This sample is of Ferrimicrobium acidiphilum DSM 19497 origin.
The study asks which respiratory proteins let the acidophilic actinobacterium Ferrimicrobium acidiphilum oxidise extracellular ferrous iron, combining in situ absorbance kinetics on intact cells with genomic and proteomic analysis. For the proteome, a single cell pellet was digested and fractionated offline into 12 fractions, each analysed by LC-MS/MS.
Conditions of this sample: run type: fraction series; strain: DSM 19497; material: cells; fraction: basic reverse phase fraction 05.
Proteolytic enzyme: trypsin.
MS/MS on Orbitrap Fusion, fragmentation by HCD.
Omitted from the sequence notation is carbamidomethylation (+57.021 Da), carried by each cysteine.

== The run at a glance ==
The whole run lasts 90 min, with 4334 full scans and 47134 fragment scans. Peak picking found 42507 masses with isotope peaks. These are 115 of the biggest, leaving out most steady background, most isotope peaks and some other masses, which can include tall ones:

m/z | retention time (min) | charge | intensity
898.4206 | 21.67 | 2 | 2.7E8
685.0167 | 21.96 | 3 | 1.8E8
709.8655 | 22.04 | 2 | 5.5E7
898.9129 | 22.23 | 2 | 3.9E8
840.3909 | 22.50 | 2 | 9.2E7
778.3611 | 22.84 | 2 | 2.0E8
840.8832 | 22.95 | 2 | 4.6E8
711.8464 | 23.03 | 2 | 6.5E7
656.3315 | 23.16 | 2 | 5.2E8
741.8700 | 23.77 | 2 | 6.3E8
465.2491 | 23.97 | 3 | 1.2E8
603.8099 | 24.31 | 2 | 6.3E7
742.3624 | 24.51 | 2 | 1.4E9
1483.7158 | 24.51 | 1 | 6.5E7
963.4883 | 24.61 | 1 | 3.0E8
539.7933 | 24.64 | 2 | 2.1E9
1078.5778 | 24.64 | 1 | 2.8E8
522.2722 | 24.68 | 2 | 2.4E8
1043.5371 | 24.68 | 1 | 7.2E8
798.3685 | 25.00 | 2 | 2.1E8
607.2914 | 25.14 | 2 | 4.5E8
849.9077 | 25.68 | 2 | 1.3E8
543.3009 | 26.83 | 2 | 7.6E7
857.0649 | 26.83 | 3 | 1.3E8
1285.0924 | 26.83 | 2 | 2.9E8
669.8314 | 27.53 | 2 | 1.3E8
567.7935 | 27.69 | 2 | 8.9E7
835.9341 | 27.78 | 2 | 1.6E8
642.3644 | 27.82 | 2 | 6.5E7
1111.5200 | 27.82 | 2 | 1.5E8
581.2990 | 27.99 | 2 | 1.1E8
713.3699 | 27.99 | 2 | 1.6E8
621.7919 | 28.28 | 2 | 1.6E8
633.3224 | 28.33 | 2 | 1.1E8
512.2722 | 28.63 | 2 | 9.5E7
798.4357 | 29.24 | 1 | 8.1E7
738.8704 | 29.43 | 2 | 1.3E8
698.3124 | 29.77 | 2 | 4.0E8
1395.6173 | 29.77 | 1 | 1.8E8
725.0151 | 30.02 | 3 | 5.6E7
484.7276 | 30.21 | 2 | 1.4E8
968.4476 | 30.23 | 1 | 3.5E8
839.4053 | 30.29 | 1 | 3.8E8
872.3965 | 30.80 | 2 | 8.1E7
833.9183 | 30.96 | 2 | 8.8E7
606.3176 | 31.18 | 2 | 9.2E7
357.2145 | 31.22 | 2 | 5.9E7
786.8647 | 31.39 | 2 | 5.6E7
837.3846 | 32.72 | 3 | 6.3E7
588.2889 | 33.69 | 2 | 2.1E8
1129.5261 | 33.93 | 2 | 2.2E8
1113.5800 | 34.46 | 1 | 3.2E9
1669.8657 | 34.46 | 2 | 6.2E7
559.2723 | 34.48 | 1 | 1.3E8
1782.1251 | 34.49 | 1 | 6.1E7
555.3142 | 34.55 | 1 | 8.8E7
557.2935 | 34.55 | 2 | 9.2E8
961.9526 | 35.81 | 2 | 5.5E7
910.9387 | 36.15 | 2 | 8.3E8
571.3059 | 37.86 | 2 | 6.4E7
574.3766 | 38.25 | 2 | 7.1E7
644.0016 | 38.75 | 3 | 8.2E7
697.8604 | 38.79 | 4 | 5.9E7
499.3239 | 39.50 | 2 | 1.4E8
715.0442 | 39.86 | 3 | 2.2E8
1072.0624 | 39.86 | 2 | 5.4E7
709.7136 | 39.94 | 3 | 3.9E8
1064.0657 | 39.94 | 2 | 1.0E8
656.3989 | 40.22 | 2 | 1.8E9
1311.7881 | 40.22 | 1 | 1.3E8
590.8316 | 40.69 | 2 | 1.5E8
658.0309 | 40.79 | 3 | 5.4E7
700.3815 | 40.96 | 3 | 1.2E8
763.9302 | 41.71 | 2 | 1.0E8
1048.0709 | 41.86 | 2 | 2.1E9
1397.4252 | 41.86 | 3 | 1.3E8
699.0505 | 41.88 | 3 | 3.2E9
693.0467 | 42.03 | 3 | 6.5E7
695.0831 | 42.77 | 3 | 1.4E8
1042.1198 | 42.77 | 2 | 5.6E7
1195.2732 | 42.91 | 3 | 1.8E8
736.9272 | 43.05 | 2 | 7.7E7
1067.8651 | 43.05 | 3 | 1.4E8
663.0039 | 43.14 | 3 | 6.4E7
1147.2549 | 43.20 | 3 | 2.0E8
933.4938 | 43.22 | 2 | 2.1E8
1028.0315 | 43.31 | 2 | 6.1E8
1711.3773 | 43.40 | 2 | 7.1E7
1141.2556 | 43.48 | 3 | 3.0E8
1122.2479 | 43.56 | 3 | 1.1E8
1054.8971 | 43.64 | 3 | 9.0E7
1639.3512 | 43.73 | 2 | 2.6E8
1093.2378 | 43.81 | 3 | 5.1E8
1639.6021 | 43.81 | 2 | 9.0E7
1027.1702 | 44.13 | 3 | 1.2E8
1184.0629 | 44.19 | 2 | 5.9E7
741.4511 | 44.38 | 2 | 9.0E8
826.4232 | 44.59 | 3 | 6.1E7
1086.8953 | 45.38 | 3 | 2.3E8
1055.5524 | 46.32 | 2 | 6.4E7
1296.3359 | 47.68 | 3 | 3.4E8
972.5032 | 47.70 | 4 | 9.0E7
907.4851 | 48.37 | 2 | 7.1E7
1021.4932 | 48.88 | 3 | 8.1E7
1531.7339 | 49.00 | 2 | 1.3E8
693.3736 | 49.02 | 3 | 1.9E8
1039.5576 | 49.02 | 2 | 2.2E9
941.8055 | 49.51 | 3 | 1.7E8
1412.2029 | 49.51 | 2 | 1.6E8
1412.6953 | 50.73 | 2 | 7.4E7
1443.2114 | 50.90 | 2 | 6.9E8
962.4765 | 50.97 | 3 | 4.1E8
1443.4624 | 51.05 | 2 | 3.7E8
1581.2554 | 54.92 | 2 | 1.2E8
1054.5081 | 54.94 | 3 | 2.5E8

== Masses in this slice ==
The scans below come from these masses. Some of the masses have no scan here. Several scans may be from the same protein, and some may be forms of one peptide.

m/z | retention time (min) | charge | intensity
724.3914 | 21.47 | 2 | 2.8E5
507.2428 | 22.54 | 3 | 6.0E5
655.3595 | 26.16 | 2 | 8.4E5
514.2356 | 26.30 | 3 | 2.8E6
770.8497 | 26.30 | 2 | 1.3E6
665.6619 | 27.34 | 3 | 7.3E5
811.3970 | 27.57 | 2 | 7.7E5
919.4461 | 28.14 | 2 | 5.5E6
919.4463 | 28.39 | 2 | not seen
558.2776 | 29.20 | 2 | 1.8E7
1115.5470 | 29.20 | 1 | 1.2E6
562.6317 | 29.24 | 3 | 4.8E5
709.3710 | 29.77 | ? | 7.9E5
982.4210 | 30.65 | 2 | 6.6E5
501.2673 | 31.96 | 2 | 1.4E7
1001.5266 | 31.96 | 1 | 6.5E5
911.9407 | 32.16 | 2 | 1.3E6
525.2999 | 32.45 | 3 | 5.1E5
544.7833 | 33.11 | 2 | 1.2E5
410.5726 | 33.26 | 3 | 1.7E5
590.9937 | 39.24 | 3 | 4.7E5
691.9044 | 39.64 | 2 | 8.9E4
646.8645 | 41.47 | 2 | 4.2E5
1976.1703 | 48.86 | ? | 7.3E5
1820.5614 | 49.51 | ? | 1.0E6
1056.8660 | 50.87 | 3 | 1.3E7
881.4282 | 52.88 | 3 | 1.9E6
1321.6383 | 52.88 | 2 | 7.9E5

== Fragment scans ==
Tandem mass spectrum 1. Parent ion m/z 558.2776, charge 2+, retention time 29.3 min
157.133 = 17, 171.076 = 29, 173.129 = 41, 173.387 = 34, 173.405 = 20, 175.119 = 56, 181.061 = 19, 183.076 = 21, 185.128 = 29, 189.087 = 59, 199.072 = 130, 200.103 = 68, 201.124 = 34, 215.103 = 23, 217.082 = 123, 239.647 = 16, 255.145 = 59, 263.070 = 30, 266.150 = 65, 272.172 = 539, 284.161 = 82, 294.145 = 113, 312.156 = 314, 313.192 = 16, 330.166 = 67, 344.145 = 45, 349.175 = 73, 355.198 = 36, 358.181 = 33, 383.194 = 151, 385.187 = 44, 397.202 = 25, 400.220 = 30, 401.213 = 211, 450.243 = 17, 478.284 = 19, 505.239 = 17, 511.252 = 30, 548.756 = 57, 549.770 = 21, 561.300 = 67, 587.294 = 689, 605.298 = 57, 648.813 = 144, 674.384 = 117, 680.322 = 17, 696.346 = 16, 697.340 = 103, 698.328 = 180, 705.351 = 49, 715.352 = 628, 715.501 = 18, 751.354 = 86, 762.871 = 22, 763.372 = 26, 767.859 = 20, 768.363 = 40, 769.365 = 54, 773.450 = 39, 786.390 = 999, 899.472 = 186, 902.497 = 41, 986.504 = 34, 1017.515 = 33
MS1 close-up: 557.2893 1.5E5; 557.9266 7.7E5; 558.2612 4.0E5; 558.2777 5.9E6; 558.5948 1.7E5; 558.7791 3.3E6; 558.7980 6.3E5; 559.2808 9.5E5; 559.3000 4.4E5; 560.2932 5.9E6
Matched peaks:
- 786.390: y_6
- 587.294: y_4
- 272.172: y_2
- 312.156: b_3-H2O
- 401.213: y_3
- 899.472: y_7
- 383.194: b_4-H2O
- 199.072: b_2-H2O
- 217.082: b_2
- 349.175: y_5-H2O^2+
- 200.103: internal AQ
- 330.166: b_3
- 255.145: y_2-NH3
- 189.087: a_2
- 175.119: y_1
- 769.365: y_6-NH3
- 385.187: y_6-NH3^2+
- 173.129: internal SI-CO
- 201.124: internal SI
- 986.504: y_8
- 358.181: y_5^2+
- 511.252: b_5-H2O
- 400.220: internal SIAQ
- 185.128: internal IA
- 549.770: parent-NH3^2+
- 157.133: internal IA-CO
- 450.243: y_7^2+
Candidate peptides:
1) ESIAQWEPR | very strong
Looks chimeric with: VDEVLSIEGR [z=2] - b_2 215.103, b_3 344.145, y_5 561.300, y_6 674.384, y_7 773.450, y_8 902.497

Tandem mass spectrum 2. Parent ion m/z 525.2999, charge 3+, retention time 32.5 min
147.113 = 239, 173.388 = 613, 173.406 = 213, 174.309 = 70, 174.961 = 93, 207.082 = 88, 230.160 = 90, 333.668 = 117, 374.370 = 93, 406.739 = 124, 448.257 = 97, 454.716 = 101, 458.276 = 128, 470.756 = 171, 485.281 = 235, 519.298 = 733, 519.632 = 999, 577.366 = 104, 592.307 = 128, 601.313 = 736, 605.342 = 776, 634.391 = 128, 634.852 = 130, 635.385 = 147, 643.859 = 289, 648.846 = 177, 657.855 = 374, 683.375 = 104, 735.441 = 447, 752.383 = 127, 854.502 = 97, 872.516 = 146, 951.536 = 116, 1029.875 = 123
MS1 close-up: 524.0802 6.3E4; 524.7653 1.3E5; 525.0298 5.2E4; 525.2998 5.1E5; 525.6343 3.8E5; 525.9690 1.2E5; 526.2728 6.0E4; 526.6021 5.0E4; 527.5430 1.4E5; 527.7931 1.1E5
Matched peaks:
- 519.632: parent-NH3^3+
- 605.342: b_5
- 601.313: b_11^2+
- 519.298: parent-H2O^3+
- 735.441: y_7
- 657.855: b_12^2+
- 147.113: y_1
- 485.281: y_9^2+
- 648.846: b_12-H2O^2+
- 470.756: b_8^2+
- 872.516: y_8
- 634.391: y_6
- 458.276: b_4
- 592.307: b_11-H2O^2+
- 951.536: y_9-H2O
- 854.502: y_8-H2O
- 230.160: a_2
Candidate peptides:
1) RTSLFPHTFGGIIK | very strong

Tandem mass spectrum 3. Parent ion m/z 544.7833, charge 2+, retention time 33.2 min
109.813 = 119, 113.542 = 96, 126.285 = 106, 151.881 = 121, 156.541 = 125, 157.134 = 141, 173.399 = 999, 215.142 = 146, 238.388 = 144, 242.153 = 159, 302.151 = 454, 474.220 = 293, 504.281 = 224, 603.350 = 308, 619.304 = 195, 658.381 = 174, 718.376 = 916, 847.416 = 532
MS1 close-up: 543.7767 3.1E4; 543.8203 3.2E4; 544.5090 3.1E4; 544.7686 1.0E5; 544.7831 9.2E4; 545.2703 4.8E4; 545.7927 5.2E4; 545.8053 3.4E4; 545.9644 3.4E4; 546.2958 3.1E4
Matched peaks:
- 718.376: y_6
- 847.416: y_7
- 603.350: y_5
- 504.281: y_4
- 242.153: b_3
Candidate peptides:
1) GALEDVLERS | strong

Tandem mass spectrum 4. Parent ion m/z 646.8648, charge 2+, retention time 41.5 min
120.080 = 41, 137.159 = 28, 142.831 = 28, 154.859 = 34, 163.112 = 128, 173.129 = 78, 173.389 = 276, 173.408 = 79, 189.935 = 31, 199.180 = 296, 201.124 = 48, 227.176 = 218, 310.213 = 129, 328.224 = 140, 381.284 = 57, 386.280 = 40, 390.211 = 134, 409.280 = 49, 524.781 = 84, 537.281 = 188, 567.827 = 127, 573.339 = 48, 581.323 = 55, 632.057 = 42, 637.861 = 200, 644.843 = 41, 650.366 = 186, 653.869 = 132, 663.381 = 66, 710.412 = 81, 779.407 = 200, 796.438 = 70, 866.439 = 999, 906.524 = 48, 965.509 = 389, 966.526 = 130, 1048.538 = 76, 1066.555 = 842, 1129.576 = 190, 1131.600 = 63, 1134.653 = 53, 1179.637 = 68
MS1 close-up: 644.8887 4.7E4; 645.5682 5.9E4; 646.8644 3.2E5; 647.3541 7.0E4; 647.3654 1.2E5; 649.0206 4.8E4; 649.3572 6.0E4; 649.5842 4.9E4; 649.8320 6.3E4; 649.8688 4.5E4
Matched peaks:
- 866.439: y_8
- 1066.555: y_10
- 965.509: y_9
- 199.180: a_2
- 227.176: b_2
- 779.407: y_7
- 637.861: parent-H2O^2+
- 537.281: y_5
- 650.366: y_6
- 328.224: b_3
- 390.211: y_4
- 310.213: b_3-H2O
- 524.781: y_10-H2O^2+
- 173.129: internal TV-CO
- 1048.538: y_10-H2O
- 1179.637: y_11
- 581.323: y_11-H2O^2+
- 409.280: b_4-H2O
- 201.124: internal TV
- 120.080: imm. F
Candidate peptides:
1) LLTVSELFGGTR | very strong

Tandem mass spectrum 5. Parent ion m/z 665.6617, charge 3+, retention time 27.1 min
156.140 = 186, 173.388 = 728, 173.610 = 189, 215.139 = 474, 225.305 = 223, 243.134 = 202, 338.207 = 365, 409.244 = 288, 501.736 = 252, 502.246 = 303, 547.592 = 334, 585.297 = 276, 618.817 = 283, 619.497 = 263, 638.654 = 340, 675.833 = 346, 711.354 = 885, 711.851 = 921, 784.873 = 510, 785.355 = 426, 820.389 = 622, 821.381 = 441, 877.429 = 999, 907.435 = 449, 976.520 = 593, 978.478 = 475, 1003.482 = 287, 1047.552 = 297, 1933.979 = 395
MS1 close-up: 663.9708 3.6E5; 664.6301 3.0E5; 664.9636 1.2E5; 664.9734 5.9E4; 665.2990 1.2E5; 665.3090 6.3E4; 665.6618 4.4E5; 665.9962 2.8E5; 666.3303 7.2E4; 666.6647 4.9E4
Matched peaks:
- 711.851: y_14^2+ isotope
- 711.354: y_14^2+
- 820.389: y_16^2+
- 976.520: y_9
- 784.873: y_15^2+
- 215.139: a_2
- 338.207: b_3-H2O
- 675.833: y_13^2+
- 1047.552: y_10
- 409.244: b_4-H2O
- 243.134: b_2
Candidate peptides:
1) EILAM[Oxidation]ADSTASN[Deamidated]TVEAAKR | moderate

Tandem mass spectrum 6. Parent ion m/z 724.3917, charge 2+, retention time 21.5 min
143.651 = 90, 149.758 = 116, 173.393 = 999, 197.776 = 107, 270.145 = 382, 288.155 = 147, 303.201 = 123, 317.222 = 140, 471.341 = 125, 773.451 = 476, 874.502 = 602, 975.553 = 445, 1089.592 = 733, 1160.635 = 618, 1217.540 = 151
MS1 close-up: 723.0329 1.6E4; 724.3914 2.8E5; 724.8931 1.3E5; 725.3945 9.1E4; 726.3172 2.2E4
Matched peaks:
- 1089.592: y_11
- 1160.635: y_12
- 874.502: y_9
- 773.451: y_8
- 975.553: y_10
- 270.145: b_3-H2O
- 288.155: b_3
- 317.222: y_3
Candidate peptides:
1) TSVANTTGTQAVAVK | strong

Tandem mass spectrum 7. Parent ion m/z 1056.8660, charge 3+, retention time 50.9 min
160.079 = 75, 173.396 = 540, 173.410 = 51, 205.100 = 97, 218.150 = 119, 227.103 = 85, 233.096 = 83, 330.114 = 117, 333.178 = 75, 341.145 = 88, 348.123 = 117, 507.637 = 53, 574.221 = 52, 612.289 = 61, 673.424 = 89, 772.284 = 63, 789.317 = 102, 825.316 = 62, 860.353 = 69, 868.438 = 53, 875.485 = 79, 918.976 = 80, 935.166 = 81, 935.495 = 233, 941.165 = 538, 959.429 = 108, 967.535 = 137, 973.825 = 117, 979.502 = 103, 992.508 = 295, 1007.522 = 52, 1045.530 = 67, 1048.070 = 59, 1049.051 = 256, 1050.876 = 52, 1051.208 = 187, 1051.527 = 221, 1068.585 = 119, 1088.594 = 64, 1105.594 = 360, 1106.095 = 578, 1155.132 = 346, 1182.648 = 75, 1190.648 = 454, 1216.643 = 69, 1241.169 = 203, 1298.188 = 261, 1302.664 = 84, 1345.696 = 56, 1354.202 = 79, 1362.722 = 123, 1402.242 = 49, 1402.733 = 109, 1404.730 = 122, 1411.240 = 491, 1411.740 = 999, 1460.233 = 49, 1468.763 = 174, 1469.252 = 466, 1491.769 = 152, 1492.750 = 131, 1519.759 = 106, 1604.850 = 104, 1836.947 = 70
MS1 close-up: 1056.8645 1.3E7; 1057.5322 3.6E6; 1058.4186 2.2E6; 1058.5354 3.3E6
Matched peaks:
- 1411.740: y_26^2+ isotope
- 1106.095: y_20^2+ isotope
- 941.165: y_26^3+
- 1411.240: y_26^2+
- 1469.252: y_27^2+ isotope
- 1190.648: y_22^2+
- 1105.594: y_20^2+
- 1155.132: y_21^2+
- 992.508: y_18^2+
- 1298.188: y_24^2+
- 1049.051: y_19^2+
- 1241.169: y_23^2+
- 1051.208: parent-NH3^3+
- 1468.763: y_27^2+
- 1491.769: y_14
- 1362.722: y_25^2+
- 1404.730: y_13
- 218.150: y_2
- 348.123: b_3
- 330.114: b_3-H2O
- 1402.733: y_26-NH3^2+
- 959.429: b_9
- 1604.850: y_15
- 979.502: y_27^3+
- 789.317: b_7
- 205.100: a_2
- 673.424: y_6
- 341.145: internal PEN
- 227.103: internal PE
- 233.096: b_2
- 918.976: y_17^2+
- 1354.202: y_25-NH3^2+
- 875.485: y_8
- 333.178: y_3
- 1836.947: y_17
- 860.353: b_8
- 1216.643: y_11
- 1088.594: y_10
- 772.284: b_7-NH3
- 868.438: y_16^2+
- 574.221: b_5
- 1050.876: parent-H2O^3+
- 1460.233: y_27-NH3^2+
- 1402.242: y_26-H2O^2+
Candidate peptides:
1) MTDPENTAVLLFTMLSSTQNVSDKVIDAK | very strong

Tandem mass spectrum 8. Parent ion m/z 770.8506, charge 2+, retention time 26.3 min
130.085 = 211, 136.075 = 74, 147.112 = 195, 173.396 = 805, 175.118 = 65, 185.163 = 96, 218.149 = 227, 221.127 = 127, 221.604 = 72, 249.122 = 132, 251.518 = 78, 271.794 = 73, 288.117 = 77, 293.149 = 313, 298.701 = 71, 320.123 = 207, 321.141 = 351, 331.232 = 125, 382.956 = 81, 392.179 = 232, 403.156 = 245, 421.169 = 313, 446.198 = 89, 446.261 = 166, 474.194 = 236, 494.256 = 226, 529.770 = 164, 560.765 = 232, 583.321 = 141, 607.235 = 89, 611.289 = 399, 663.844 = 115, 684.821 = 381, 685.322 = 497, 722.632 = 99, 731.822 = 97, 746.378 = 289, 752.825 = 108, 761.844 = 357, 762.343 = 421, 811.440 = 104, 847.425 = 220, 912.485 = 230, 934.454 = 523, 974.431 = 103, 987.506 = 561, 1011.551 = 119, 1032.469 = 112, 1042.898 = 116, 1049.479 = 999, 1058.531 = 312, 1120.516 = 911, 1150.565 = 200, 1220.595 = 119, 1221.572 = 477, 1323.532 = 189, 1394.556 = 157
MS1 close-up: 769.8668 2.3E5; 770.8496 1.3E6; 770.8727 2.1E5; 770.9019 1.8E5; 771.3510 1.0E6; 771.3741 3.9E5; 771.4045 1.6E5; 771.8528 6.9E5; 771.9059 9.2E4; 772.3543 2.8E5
Matched peaks:
- 1049.479: y_9
- 1120.516: y_10
- 934.454: y_8
- 685.322: y_12^2+ isotope
- 1221.572: y_11
- 762.343: parent-NH3^2+
- 611.289: y_11^2+
- 684.821: y_12^2+
- 761.844: parent-H2O^2+
- 421.169: b_4
- 746.378: y_6
- 403.156: b_4-H2O
- 474.194: b_5-H2O
- 560.765: y_10^2+
- 218.149: y_2
- 847.425: y_7
- 130.085: y_1-NH3
- 320.123: b_3
- 147.112: y_1
- 1323.532: b_12
- 446.261: y_4
- 1394.556: b_13
- 583.321: y_5
- 249.122: internal FT
- 221.127: internal FT-CO
- 331.232: y_3
- 1032.469: y_9-NH3
- 607.235: b_6
- 288.117: internal TAD
- 136.075: imm. Y
Candidate peptides:
1) GDFTADSTYHDLAK | very strong

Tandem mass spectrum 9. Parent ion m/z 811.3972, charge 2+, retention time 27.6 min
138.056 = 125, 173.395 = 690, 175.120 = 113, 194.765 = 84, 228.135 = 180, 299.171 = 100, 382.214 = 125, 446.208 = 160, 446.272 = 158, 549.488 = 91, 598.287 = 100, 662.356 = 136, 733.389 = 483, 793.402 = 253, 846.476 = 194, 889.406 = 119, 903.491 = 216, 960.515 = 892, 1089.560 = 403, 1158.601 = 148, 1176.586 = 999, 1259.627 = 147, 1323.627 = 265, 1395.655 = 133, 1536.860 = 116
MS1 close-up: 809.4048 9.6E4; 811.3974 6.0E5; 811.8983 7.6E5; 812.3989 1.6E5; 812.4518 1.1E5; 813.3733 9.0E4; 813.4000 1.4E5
Matched peaks:
- 1176.586: y_12
- 960.515: y_10
- 733.389: y_7
- 1089.560: y_11
- 1323.627: y_13
- 903.491: y_9
- 846.476: y_8
- 228.135: b_3
- 446.208: b_5
- 446.272: y_4
- 1259.627: y_13-CH4SO
- 662.356: y_6
- 889.406: b_10
- 175.120: y_1
- 598.287: b_7-CH4SO
- 299.171: b_4
Candidate peptides:
1) GGIAM[Oxidation]SEGGLATDSAIR | very strong

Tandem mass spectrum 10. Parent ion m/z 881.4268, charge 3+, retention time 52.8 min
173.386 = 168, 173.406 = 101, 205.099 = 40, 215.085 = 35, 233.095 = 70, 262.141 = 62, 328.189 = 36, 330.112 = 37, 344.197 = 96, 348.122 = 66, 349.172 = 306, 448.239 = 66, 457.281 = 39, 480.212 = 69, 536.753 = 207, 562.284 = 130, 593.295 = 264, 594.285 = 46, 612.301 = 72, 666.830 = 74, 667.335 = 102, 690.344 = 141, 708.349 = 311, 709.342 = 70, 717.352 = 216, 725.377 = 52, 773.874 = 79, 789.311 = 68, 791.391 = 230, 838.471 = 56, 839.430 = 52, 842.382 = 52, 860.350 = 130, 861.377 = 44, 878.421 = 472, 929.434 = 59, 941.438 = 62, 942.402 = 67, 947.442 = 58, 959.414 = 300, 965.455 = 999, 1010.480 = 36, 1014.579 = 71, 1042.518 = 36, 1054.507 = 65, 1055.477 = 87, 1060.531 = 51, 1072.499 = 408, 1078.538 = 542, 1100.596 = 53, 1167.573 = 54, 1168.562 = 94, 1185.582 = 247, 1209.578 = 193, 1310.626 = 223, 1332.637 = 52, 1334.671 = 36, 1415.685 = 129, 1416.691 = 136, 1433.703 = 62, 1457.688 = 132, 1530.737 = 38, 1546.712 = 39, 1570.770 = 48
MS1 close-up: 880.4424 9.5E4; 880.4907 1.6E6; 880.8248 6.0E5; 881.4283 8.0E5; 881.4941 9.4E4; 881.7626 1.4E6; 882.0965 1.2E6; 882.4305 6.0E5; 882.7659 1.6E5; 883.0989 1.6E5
Relative to scan 7, the neutral mass is about 526.32 Da lighter. Shared peaks include scan 7's b_2, b_3, b_7, b_8 and b_9. Moved by the same mass: that scan's y_8 to 349.172 (y_3 here), y_10 to 562.284 (y_5 here), y_13 to 878.421 (y_8 here), y_14 to 965.455 (y_9 here), y_15 to 1078.538 (y_10 here).
Matched peaks:
- 965.455: y_9
- 1078.538: y_10
- 878.421: y_8
- 1072.499: b_10
- 349.172: y_3
- 959.414: b_9
- 1185.582: b_11
- 791.391: y_7
- 1310.626: y_12
- 1209.578: y_11
- 690.344: y_6
- 1416.691: b_13-H2O isotope
- 1457.688: y_13
- 562.284: y_5
- 860.350: b_8
- 1415.685: b_13-H2O
- 1168.562: b_11-NH3
- 1055.477: b_10-NH3
- 612.301: internal PENTAV
- 233.095: b_2
- 789.311: b_7
- 348.122: b_3
- 448.239: y_4
- 262.141: y_2
- 1433.703: b_13
- 947.442: y_9-H2O
- 1167.573: b_11-H2O
- 1060.531: y_10-H2O
- 1570.770: y_14
- 205.099: a_2
- 330.112: b_3-H2O
- 215.085: b_2-H2O
Candidate peptides:
1) MTDPENTAVLLFTMLSSTQNVSDK | very strong

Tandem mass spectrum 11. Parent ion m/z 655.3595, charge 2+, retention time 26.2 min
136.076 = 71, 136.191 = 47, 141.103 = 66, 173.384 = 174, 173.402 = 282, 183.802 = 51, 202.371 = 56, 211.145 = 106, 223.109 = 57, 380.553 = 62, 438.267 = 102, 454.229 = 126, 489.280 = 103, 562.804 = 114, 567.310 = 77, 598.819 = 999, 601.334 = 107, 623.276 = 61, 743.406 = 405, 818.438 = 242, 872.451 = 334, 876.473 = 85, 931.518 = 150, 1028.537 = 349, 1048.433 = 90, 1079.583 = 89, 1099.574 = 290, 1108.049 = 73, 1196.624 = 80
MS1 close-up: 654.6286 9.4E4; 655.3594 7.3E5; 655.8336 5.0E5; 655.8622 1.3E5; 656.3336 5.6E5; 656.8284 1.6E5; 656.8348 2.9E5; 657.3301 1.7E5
Matched peaks:
- 598.819: y_11^2+
- 743.406: y_6
- 1028.537: y_9
- 872.451: y_7
- 1099.574: y_10
- 454.229: internal PAGVE
- 211.145: b_2
- 438.267: b_5
- 1196.624: y_11
- 567.310: b_6
Candidate peptides:
1) IPAGVEPEQTIR | strong

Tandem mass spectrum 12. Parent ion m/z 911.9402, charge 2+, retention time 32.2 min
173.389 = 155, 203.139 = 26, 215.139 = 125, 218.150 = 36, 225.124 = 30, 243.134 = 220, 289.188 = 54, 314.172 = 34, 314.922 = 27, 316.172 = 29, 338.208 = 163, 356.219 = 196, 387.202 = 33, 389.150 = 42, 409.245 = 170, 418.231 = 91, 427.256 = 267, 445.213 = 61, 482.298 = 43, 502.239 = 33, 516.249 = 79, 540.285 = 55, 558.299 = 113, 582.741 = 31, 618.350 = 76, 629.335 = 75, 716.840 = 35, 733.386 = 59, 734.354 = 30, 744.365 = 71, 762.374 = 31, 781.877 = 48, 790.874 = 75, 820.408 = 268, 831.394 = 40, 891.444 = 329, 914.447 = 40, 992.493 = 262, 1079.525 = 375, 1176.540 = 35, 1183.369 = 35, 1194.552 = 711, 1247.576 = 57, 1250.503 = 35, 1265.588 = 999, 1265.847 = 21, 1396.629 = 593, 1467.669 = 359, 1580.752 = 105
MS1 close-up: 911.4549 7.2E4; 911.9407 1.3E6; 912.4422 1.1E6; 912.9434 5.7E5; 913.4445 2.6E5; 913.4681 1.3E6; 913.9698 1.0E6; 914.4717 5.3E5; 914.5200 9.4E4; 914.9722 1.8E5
Matched peaks:
- 1265.588: y_13
- 1194.552: y_12
- 1396.629: y_14
- 1079.525: y_11
- 1467.669: y_15
- 891.444: y_9
- 820.408: y_8
- 427.256: b_4
- 992.493: y_10
- 243.134: b_2
- 356.219: b_3
- 409.245: b_4-H2O
- 338.208: b_3-H2O
- 215.139: a_2
- 558.299: b_5
- 1580.752: y_16
- 418.231: y_4
- 618.350: y_6
- 629.335: b_6
- 790.874: y_16^2+
- 744.365: b_7
- 1247.576: y_13-H2O
- 540.285: b_5-H2O
- 289.188: y_3
- 781.877: y_16-H2O^2+
- 389.150: internal AMAD
- 831.394: b_8
- 218.150: y_2
- 1176.540: y_12-H2O
- 225.124: b_2-H2O
- 316.172: internal LAM
Candidate peptides:
1) EILAMADSTASN[Deamidated]TVEAAK | very strong

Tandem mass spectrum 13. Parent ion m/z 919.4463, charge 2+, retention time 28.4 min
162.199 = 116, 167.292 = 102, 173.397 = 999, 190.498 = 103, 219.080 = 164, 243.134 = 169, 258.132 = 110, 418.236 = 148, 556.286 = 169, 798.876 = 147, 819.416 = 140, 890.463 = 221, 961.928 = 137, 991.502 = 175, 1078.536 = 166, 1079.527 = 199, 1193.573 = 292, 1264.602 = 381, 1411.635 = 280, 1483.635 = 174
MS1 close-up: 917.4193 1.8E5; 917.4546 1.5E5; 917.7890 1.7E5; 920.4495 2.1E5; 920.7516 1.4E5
Compared with scan 12, this peptide measures about 15.01 Da heavier. Shared peaks include that scan's b_2 and y_4. Shifted by that mass: scan 12's y_14 to 1411.635.
Matched peaks:
- 1264.602: y_13
- 1193.573: y_12
- 1411.635: y_14
- 890.463: y_9
- 991.502: y_10
- 243.134: b_2
- 556.286: b_5-H2O
- 1078.536: y_11
- 219.080: internal AM[Oxidation]
- 418.236: y_4
- 819.416: y_8
Candidate peptides:
1) EILAM[Oxidation]ADSTASNTVEAAK | very strong

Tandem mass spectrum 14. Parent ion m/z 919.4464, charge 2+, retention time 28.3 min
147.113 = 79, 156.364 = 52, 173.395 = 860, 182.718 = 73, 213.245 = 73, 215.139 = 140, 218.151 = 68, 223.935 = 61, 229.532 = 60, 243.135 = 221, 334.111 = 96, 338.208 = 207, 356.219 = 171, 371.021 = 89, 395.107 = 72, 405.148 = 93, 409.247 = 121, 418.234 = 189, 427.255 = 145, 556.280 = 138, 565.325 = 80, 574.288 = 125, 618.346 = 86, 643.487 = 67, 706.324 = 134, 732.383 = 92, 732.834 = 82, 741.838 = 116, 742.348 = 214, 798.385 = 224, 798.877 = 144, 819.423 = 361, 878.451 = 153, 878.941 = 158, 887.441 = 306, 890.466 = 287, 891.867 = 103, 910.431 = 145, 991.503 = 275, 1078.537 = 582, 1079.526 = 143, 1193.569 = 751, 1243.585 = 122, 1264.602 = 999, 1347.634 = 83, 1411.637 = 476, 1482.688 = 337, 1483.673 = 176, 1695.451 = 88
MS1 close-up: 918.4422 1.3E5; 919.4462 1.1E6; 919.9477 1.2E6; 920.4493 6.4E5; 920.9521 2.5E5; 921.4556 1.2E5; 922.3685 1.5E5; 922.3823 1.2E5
The same precursor as scan 13 and at about the same time. Recurring here: that scan's y_4, y_8, y_9, y_10, y_11, y_12, y_13 and y_14.
Matched peaks:
- 1264.602: y_13
- 1193.569: y_12
- 1078.537: y_11
- 1411.637: y_14
- 819.423: y_8
- 1482.688: y_15
- 890.466: y_9
- 991.503: y_10
- 798.385: y_16^2+
- 243.135: b_2
- 742.348: b_7-H2O
- 338.208: b_3-H2O
- 418.234: y_4
- 356.219: b_3
- 910.431: parent-H2O^2+
- 427.255: b_4
- 215.139: a_2
- 556.280: b_5-H2O
- 706.324: y_14^2+
- 574.288: b_5
- 409.247: b_4-H2O
- 741.838: y_15^2+
- 334.111: internal M[Oxidation]AD
- 405.148: internal AM[Oxidation]AD
- 732.383: y_7
- 618.346: y_6
- 1347.634: y_14-CH4SO
- 732.834: y_15-H2O^2+
- 147.113: y_1
- 218.151: y_2
Candidate peptides:
1) EILAM[Oxidation]ADSTASNTVEAAK | very strong

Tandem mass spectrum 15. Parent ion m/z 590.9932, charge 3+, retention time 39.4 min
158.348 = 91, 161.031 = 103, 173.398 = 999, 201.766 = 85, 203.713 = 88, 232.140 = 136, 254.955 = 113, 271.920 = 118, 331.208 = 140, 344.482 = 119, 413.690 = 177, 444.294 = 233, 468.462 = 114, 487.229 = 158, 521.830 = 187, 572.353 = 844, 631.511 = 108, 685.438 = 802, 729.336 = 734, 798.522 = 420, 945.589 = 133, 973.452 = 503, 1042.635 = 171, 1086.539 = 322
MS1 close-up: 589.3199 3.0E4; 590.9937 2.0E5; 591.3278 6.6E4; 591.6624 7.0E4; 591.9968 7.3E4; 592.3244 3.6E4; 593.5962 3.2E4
Matched peaks:
- 572.353: y_4
- 685.438: y_5
- 973.452: b_11
- 798.522: y_6
- 1086.539: b_12
Candidate peptides:
1) GVQDGFAPGSGLLRLQR | weak

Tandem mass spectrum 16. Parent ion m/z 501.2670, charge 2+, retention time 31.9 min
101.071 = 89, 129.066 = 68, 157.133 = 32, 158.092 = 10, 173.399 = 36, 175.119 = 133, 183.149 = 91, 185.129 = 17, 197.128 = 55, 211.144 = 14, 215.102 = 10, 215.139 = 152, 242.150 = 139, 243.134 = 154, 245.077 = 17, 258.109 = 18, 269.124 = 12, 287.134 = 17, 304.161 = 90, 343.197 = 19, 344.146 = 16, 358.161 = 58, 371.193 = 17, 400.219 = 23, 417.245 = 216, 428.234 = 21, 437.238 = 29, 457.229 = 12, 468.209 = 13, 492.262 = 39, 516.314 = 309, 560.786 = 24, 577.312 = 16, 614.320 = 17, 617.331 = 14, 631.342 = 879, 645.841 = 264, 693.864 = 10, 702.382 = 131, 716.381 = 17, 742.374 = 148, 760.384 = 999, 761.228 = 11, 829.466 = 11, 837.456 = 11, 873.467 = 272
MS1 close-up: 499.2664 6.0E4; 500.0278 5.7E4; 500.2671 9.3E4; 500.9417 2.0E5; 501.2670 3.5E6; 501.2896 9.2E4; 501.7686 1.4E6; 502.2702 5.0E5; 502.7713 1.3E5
Compared with scan 3, this peptide measures about 87.03 Da lighter. Shared peaks include that scan's b_3. Moved by the same mass: that scan's y_4 to 417.245 (y_3 here), y_5 to 516.314 (y_4 here), y_6 to 631.342 (y_5 here), y_7 to 760.384 (y_6 here).
Matched peaks:
- 760.384: y_6
- 631.342: y_5
- 516.314: y_4
- 873.467: y_7
- 417.245: y_3
- 243.134: internal LE
- 215.139: internal LE-CO
- 742.374: y_6-H2O
- 242.150: b_3
- 175.119: y_1
- 304.161: y_2
- 101.071: a_2
- 129.066: b_2
- 358.161: internal LED
- 492.262: parent-H2O^2+
- 157.133: internal AL-CO
- 437.238: y_7^2+
- 400.219: y_3-NH3
- 428.234: y_7-H2O^2+
- 343.197: a_4
- 245.077: internal ED
- 287.134: y_2-NH3
- 371.193: b_4
- 614.320: y_5-NH3
- 185.129: internal AL
- 344.146: internal EDV
- 468.209: b_5-H2O
- 457.229: internal LEDV
- 158.092: y_1-NH3
- 215.102: internal DV
Candidate peptides:
1) GALEDVLER | very strong

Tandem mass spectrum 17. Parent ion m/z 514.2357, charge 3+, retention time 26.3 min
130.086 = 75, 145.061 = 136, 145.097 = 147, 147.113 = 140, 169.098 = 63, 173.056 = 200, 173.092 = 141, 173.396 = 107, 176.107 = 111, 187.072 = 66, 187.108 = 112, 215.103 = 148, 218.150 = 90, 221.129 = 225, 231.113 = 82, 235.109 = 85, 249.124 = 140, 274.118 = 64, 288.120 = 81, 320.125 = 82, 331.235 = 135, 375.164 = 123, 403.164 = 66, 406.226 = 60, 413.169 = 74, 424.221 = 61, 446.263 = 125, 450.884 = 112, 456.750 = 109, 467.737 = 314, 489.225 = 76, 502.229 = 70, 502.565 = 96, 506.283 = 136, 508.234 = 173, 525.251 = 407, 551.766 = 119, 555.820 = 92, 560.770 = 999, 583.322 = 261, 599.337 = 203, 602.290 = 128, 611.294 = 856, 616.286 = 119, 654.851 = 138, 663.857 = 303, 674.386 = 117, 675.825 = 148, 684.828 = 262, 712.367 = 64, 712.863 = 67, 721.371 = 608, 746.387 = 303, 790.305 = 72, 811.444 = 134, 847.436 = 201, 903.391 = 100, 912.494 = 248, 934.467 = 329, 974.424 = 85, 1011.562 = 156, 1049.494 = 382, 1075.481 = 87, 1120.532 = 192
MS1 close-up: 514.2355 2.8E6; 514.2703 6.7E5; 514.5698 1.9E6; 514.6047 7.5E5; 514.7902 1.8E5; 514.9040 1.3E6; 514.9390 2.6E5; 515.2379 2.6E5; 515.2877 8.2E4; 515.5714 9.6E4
The same neutral mass as scan 8, in a different charge state and at about the same time. Shared peaks include scan 8's y_6, y_7, y_8, y_9, y_10, y_10^2+, y_11^2+ and y_12^2+.
Matched peaks:
- 560.770: y_10^2+
- 611.294: y_11^2+
- 525.251: y_9^2+
- 1049.494: y_9
- 934.467: y_8
- 467.737: y_8^2+
- 746.387: y_6
- 684.828: y_12^2+
- 583.322: y_5
- 221.129: internal FT-CO
- 847.436: y_7
- 173.056: b_2
- 1120.532: y_10
- 508.234: parent-H2O^3+
- 675.825: y_12-H2O^2+
- 145.097: internal TA-CO
- 173.092: internal TA
- 249.124: internal FT
- 147.113: y_1
- 145.061: a_2
- 331.235: y_3
- 602.290: y_11-H2O^2+
- 446.263: y_4
- 551.766: y_10-H2O^2+
- 218.150: y_2
- 231.113: internal FT-H2O
- 320.125: b_3
- 288.120: internal TAD
- 130.086: y_1-NH3
- 403.164: b_4-H2O
- 187.072: internal AD
- 424.221: y_7^2+
Candidate peptides:
1) GDFTADSTYHDLAK | very strong

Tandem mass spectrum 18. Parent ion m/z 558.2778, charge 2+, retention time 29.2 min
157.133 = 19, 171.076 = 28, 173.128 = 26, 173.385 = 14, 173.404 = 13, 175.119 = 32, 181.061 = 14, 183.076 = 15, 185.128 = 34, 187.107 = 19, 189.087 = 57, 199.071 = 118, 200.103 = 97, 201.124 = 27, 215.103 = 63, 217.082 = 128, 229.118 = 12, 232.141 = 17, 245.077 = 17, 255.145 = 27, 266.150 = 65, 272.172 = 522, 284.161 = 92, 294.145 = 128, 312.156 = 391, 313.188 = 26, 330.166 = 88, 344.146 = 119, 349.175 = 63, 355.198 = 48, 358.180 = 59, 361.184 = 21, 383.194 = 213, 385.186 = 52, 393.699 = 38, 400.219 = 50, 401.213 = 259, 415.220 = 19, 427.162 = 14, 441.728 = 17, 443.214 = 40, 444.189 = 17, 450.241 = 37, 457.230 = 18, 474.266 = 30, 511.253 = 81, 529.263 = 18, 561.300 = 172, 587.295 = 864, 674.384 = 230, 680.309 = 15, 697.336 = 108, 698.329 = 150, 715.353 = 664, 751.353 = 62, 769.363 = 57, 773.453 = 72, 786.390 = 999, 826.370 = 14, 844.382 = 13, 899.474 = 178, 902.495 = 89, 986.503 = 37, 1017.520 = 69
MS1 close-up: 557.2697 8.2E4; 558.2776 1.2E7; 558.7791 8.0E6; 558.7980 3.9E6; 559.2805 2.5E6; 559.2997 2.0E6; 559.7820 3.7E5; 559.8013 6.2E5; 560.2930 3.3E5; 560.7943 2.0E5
The same precursor as scan 1 and at about the same time. Shared peaks include that scan's y_2, y_3, y_4, y_5^2+, y_6, y_7, y_7^2+ and y_8.
Matched peaks:
- 786.390: y_6
- 587.295: y_4
- 272.172: y_2
- 312.156: b_3-H2O
- 401.213: y_3
- 383.194: b_4-H2O
- 899.474: y_7
- 698.329: y_5-NH3
- 217.082: b_2
- 199.071: b_2-H2O
- 697.336: b_6-H2O
- 200.103: internal AQ
- 330.166: b_3
- 511.253: b_5-H2O
- 349.175: y_5-H2O^2+
- 358.180: y_5^2+
- 769.363: y_6-NH3
- 189.087: a_2
- 385.186: y_6-NH3^2+
- 400.219: internal SIAQ
- 393.699: y_6^2+
- 986.503: y_8
- 450.241: y_7^2+
- 185.128: internal IA
- 175.119: y_1
- 255.145: y_2-NH3
- 201.124: internal SI
- 173.128: internal SI-CO
- 313.188: internal IAQ
- 157.133: internal IA-CO
- 529.263: b_5
- 441.728: y_7-NH3^2+
- 444.189: internal QWE
- 826.370: b_7-H2O
- 844.382: b_7
Candidate peptides:
1) ESIAQWEPR | very strong
Looks chimeric with: VDEVLSIEGR [z=2] - b_2 215.103, y_2 232.141, b_3 344.146, y_3 361.184, b_4 443.214, y_4 474.266, y_5 561.300, y_6 674.384, y_7 773.453, y_8 902.495, y_9 1017.520

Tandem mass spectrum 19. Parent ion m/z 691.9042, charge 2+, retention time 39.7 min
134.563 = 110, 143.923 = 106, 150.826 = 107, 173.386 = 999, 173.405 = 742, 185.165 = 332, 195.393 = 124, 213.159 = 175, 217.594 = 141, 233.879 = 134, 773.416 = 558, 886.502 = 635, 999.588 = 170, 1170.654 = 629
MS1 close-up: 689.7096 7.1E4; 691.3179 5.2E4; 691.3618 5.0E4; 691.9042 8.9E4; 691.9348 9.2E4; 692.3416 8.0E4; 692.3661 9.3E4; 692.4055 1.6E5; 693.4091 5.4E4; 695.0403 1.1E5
Matched peaks:
- 886.502: y_9
- 1170.654: y_12
- 773.416: y_8
- 185.165: a_2
- 213.159: b_2
- 999.588: y_10
Candidate peptides:
1) VLGNLLDAAIANAK | strong

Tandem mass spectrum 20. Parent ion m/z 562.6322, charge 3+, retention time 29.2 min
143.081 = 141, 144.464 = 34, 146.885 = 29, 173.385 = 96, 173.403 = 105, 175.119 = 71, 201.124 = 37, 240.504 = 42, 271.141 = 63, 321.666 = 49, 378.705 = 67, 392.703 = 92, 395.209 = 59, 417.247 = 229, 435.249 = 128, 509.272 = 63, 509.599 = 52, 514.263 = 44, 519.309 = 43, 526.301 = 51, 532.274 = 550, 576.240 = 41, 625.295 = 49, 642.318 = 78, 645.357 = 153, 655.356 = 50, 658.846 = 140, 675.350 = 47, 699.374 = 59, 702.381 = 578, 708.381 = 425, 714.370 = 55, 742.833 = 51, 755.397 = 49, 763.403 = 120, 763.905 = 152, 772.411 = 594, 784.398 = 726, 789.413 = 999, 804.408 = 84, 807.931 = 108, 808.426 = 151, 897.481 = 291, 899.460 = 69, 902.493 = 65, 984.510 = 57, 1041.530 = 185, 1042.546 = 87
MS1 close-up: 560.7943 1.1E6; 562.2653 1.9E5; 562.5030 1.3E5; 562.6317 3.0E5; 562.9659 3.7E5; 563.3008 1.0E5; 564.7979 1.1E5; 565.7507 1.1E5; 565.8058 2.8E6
Matched peaks:
- 789.413: y_7
- 784.398: b_7
- 772.411: y_13^2+
- 702.381: y_6
- 532.274: y_4
- 708.381: y_12^2+
- 897.481: b_8
- 417.247: y_3
- 1041.530: b_10
- 645.357: y_5
- 763.905: y_13-H2O^2+ isotope
- 808.426: y_14^2+ isotope
- 143.081: b_2
- 658.846: y_11^2+
- 763.403: y_13-H2O^2+
- 807.931: y_14^2+
- 392.703: b_7^2+
- 175.119: y_1
- 902.493: y_8
- 271.141: b_3
- 395.209: y_7^2+
- 699.374: y_12-H2O^2+
- 984.510: b_9
- 655.356: b_6
- 514.263: y_4-H2O
- 201.124: internal IS
Candidate peptides:
1) AAQVREEISGLDLER | very strong

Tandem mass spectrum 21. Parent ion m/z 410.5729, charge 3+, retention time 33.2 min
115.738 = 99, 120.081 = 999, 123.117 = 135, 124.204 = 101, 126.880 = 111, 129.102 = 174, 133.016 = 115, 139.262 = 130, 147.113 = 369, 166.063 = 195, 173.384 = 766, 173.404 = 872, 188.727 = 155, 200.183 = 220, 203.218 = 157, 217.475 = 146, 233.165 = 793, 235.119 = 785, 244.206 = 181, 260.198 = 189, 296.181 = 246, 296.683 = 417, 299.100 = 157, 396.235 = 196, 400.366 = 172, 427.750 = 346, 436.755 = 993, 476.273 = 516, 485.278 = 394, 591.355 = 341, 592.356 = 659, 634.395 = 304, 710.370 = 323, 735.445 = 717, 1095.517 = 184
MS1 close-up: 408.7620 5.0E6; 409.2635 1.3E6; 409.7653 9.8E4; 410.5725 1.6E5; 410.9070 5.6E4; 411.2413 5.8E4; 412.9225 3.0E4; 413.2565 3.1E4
Relative to scan 2, the neutral mass is about 344.18 Da lighter. The peaks in common include that scan's y_1, y_6, y_7 and y_9^2+.
Matched peaks:
- 120.081: imm. F
- 436.755: y_8^2+
- 233.165: a_2
- 235.119: internal PH
- 735.445: y_7
- 476.273: y_9-H2O^2+
- 485.278: y_9^2+
- 147.113: y_1
- 427.750: y_8-H2O^2+
- 634.395: y_6
- 260.198: y_2
- 129.102: y_1-H2O
Candidate peptides:
1) LFPHTFGGIIK | very strong

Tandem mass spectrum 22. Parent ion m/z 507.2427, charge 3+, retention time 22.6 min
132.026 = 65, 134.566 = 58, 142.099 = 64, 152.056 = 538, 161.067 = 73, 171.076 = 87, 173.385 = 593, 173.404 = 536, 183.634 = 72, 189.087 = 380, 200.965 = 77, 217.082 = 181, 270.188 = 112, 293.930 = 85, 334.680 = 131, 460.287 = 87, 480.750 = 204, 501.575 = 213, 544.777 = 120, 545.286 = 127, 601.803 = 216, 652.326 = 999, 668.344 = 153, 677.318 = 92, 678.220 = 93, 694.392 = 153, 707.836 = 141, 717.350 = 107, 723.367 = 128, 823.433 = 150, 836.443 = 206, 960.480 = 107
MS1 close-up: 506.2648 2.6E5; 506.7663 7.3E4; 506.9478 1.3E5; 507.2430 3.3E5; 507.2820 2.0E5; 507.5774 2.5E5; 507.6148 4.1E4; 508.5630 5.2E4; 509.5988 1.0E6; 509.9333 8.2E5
Matched peaks:
- 652.326: y_12^2+
- 189.087: a_2
- 601.803: y_11^2+
- 501.575: parent-NH3^3+
- 480.750: y_8^2+
- 217.082: b_2
- 694.392: y_6
- 823.433: y_7
- 707.836: y_13-H2O^2+
- 544.777: y_10^2+
- 960.480: y_8
- 460.287: y_4
Candidate peptides:
1) SETNGAHESFSVVR | very strong

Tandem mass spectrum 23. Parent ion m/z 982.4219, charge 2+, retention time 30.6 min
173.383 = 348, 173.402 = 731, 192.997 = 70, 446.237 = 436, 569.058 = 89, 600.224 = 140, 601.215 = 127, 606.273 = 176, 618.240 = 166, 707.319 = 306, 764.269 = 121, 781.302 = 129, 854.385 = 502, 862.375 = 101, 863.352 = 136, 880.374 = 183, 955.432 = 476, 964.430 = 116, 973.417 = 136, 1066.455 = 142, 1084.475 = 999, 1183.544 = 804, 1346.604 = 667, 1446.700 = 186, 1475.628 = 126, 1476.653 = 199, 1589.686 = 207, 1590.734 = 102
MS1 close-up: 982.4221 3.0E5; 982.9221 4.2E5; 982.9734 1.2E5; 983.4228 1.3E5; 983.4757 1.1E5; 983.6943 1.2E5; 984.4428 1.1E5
Matched peaks: nothing assigned
Candidate peptides: unidentified

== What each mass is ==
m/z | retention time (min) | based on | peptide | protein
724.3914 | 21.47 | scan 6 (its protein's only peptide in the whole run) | TSVANTTGTQAVAVK | IgGFc-binding protein N-terminal domain-containing protein (A0A0D8FYY6) (rests on one peptide)
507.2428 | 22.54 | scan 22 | SETNGAHESFSVVR | Cell wall synthesis protein Wag31 (A0A0D8FTG4)
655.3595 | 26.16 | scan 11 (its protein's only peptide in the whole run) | IPAGVEPEQTIR | dnaJ1 (rests on one peptide)
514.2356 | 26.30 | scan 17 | GDFTADSTYHDLAK | zwf2
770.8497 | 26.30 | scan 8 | GDFTADSTYHDLAK | zwf2
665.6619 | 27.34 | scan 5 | EILAM[Oxidation]ADSTASN[Deamidated]TVEAAKR (uncertain) | Cell wall synthesis protein Wag31 (A0A0D8FTG4), if the peptide is right
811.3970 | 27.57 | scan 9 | GGIAM[Oxidation]SEGGLATDSAIR | 25-like lysozyme (A0A0D8FVT8)
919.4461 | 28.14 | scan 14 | EILAM[Oxidation]ADSTASNTVEAAK | Cell wall synthesis protein Wag31 (A0A0D8FTG4)
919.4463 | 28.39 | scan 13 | EILAM[Oxidation]ADSTASNTVEAAK | Cell wall synthesis protein Wag31 (A0A0D8FTG4)
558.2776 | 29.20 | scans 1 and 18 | ESIAQWEPR | 25-like lysozyme (A0A0D8FVT8)
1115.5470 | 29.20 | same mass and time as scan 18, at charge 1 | ESIAQWEPR | 25-like lysozyme (A0A0D8FVT8)
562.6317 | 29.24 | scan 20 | AAQVREEISGLDLER | Cell wall synthesis protein Wag31 (A0A0D8FTG4)
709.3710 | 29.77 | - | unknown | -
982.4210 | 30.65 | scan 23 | unknown | -
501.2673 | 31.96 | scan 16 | GALEDVLER | hrcA
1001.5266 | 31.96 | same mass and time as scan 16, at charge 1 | GALEDVLER | hrcA
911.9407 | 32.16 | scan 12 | EILAMADSTASN[Deamidated]TVEAAK | Cell wall synthesis protein Wag31 (A0A0D8FTG4)
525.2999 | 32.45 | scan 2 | RTSLFPHTFGGIIK | DUF1634 domain-containing protein (A0A0D8FT74)
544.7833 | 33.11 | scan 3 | GALEDVLERS | hrcA
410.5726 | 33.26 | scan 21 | LFPHTFGGIIK | DUF1634 domain-containing protein (A0A0D8FT74)
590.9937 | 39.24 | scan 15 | GVQDGFAPGSGLLRLQR (uncertain) | eCIS core domain-containing protein (A0A0D8FVB7), if the peptide is right
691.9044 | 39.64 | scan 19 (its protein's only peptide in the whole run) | VLGNLLDAAIANAK | gmr1 (rests on one peptide)
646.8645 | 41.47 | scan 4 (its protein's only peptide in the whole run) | LLTVSELFGGTR | cheA (rests on one peptide)
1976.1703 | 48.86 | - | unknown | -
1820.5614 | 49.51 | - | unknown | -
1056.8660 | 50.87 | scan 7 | MTDPENTAVLLFTMLSSTQNVSDKVIDAK | HTH tetR-type domain-containing protein (A0A0D8FYN1)
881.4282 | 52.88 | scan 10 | MTDPENTAVLLFTMLSSTQNVSDK | HTH tetR-type domain-containing protein (A0A0D8FYN1)
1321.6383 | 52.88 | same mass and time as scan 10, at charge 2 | MTDPENTAVLLFTMLSSTQNVSDK | HTH tetR-type domain-containing protein (A0A0D8FYN1)

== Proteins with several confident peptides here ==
- Scans 1, 9 and 18: 2 peptides of 25-like lysozyme (FEAC_09180, A0A0D8FVT8). These scans cover residues 48-64 and 106-114 of its 161 residues.
- Scans 2 and 21: 2 peptides of DUF1634 domain-containing protein (FEAC_19260, A0A0D8FT74). These scans cover residues 69-82 of its 146 residues.
- Scans 3 and 16: 2 peptides of Heat-inducible transcription repressor HrcA (hrcA, A0A0D8FRV1). These scans cover residues 106-115 of its 358 residues.
- Scans 7 and 10: 2 peptides of HTH tetR-type domain-containing protein (FEAC_06710, A0A0D8FYN1). These scans cover residues 147-175 of its 192 residues.
- Scans 12, 13, 14, 20 and 22: 3 peptides of Cell wall synthesis protein Wag31 (FEAC_18950, A0A0D8FTG4). These scans cover residues 4-17, 150-167 and 192-206 of its 735 residues. Scan 5 may belong here too.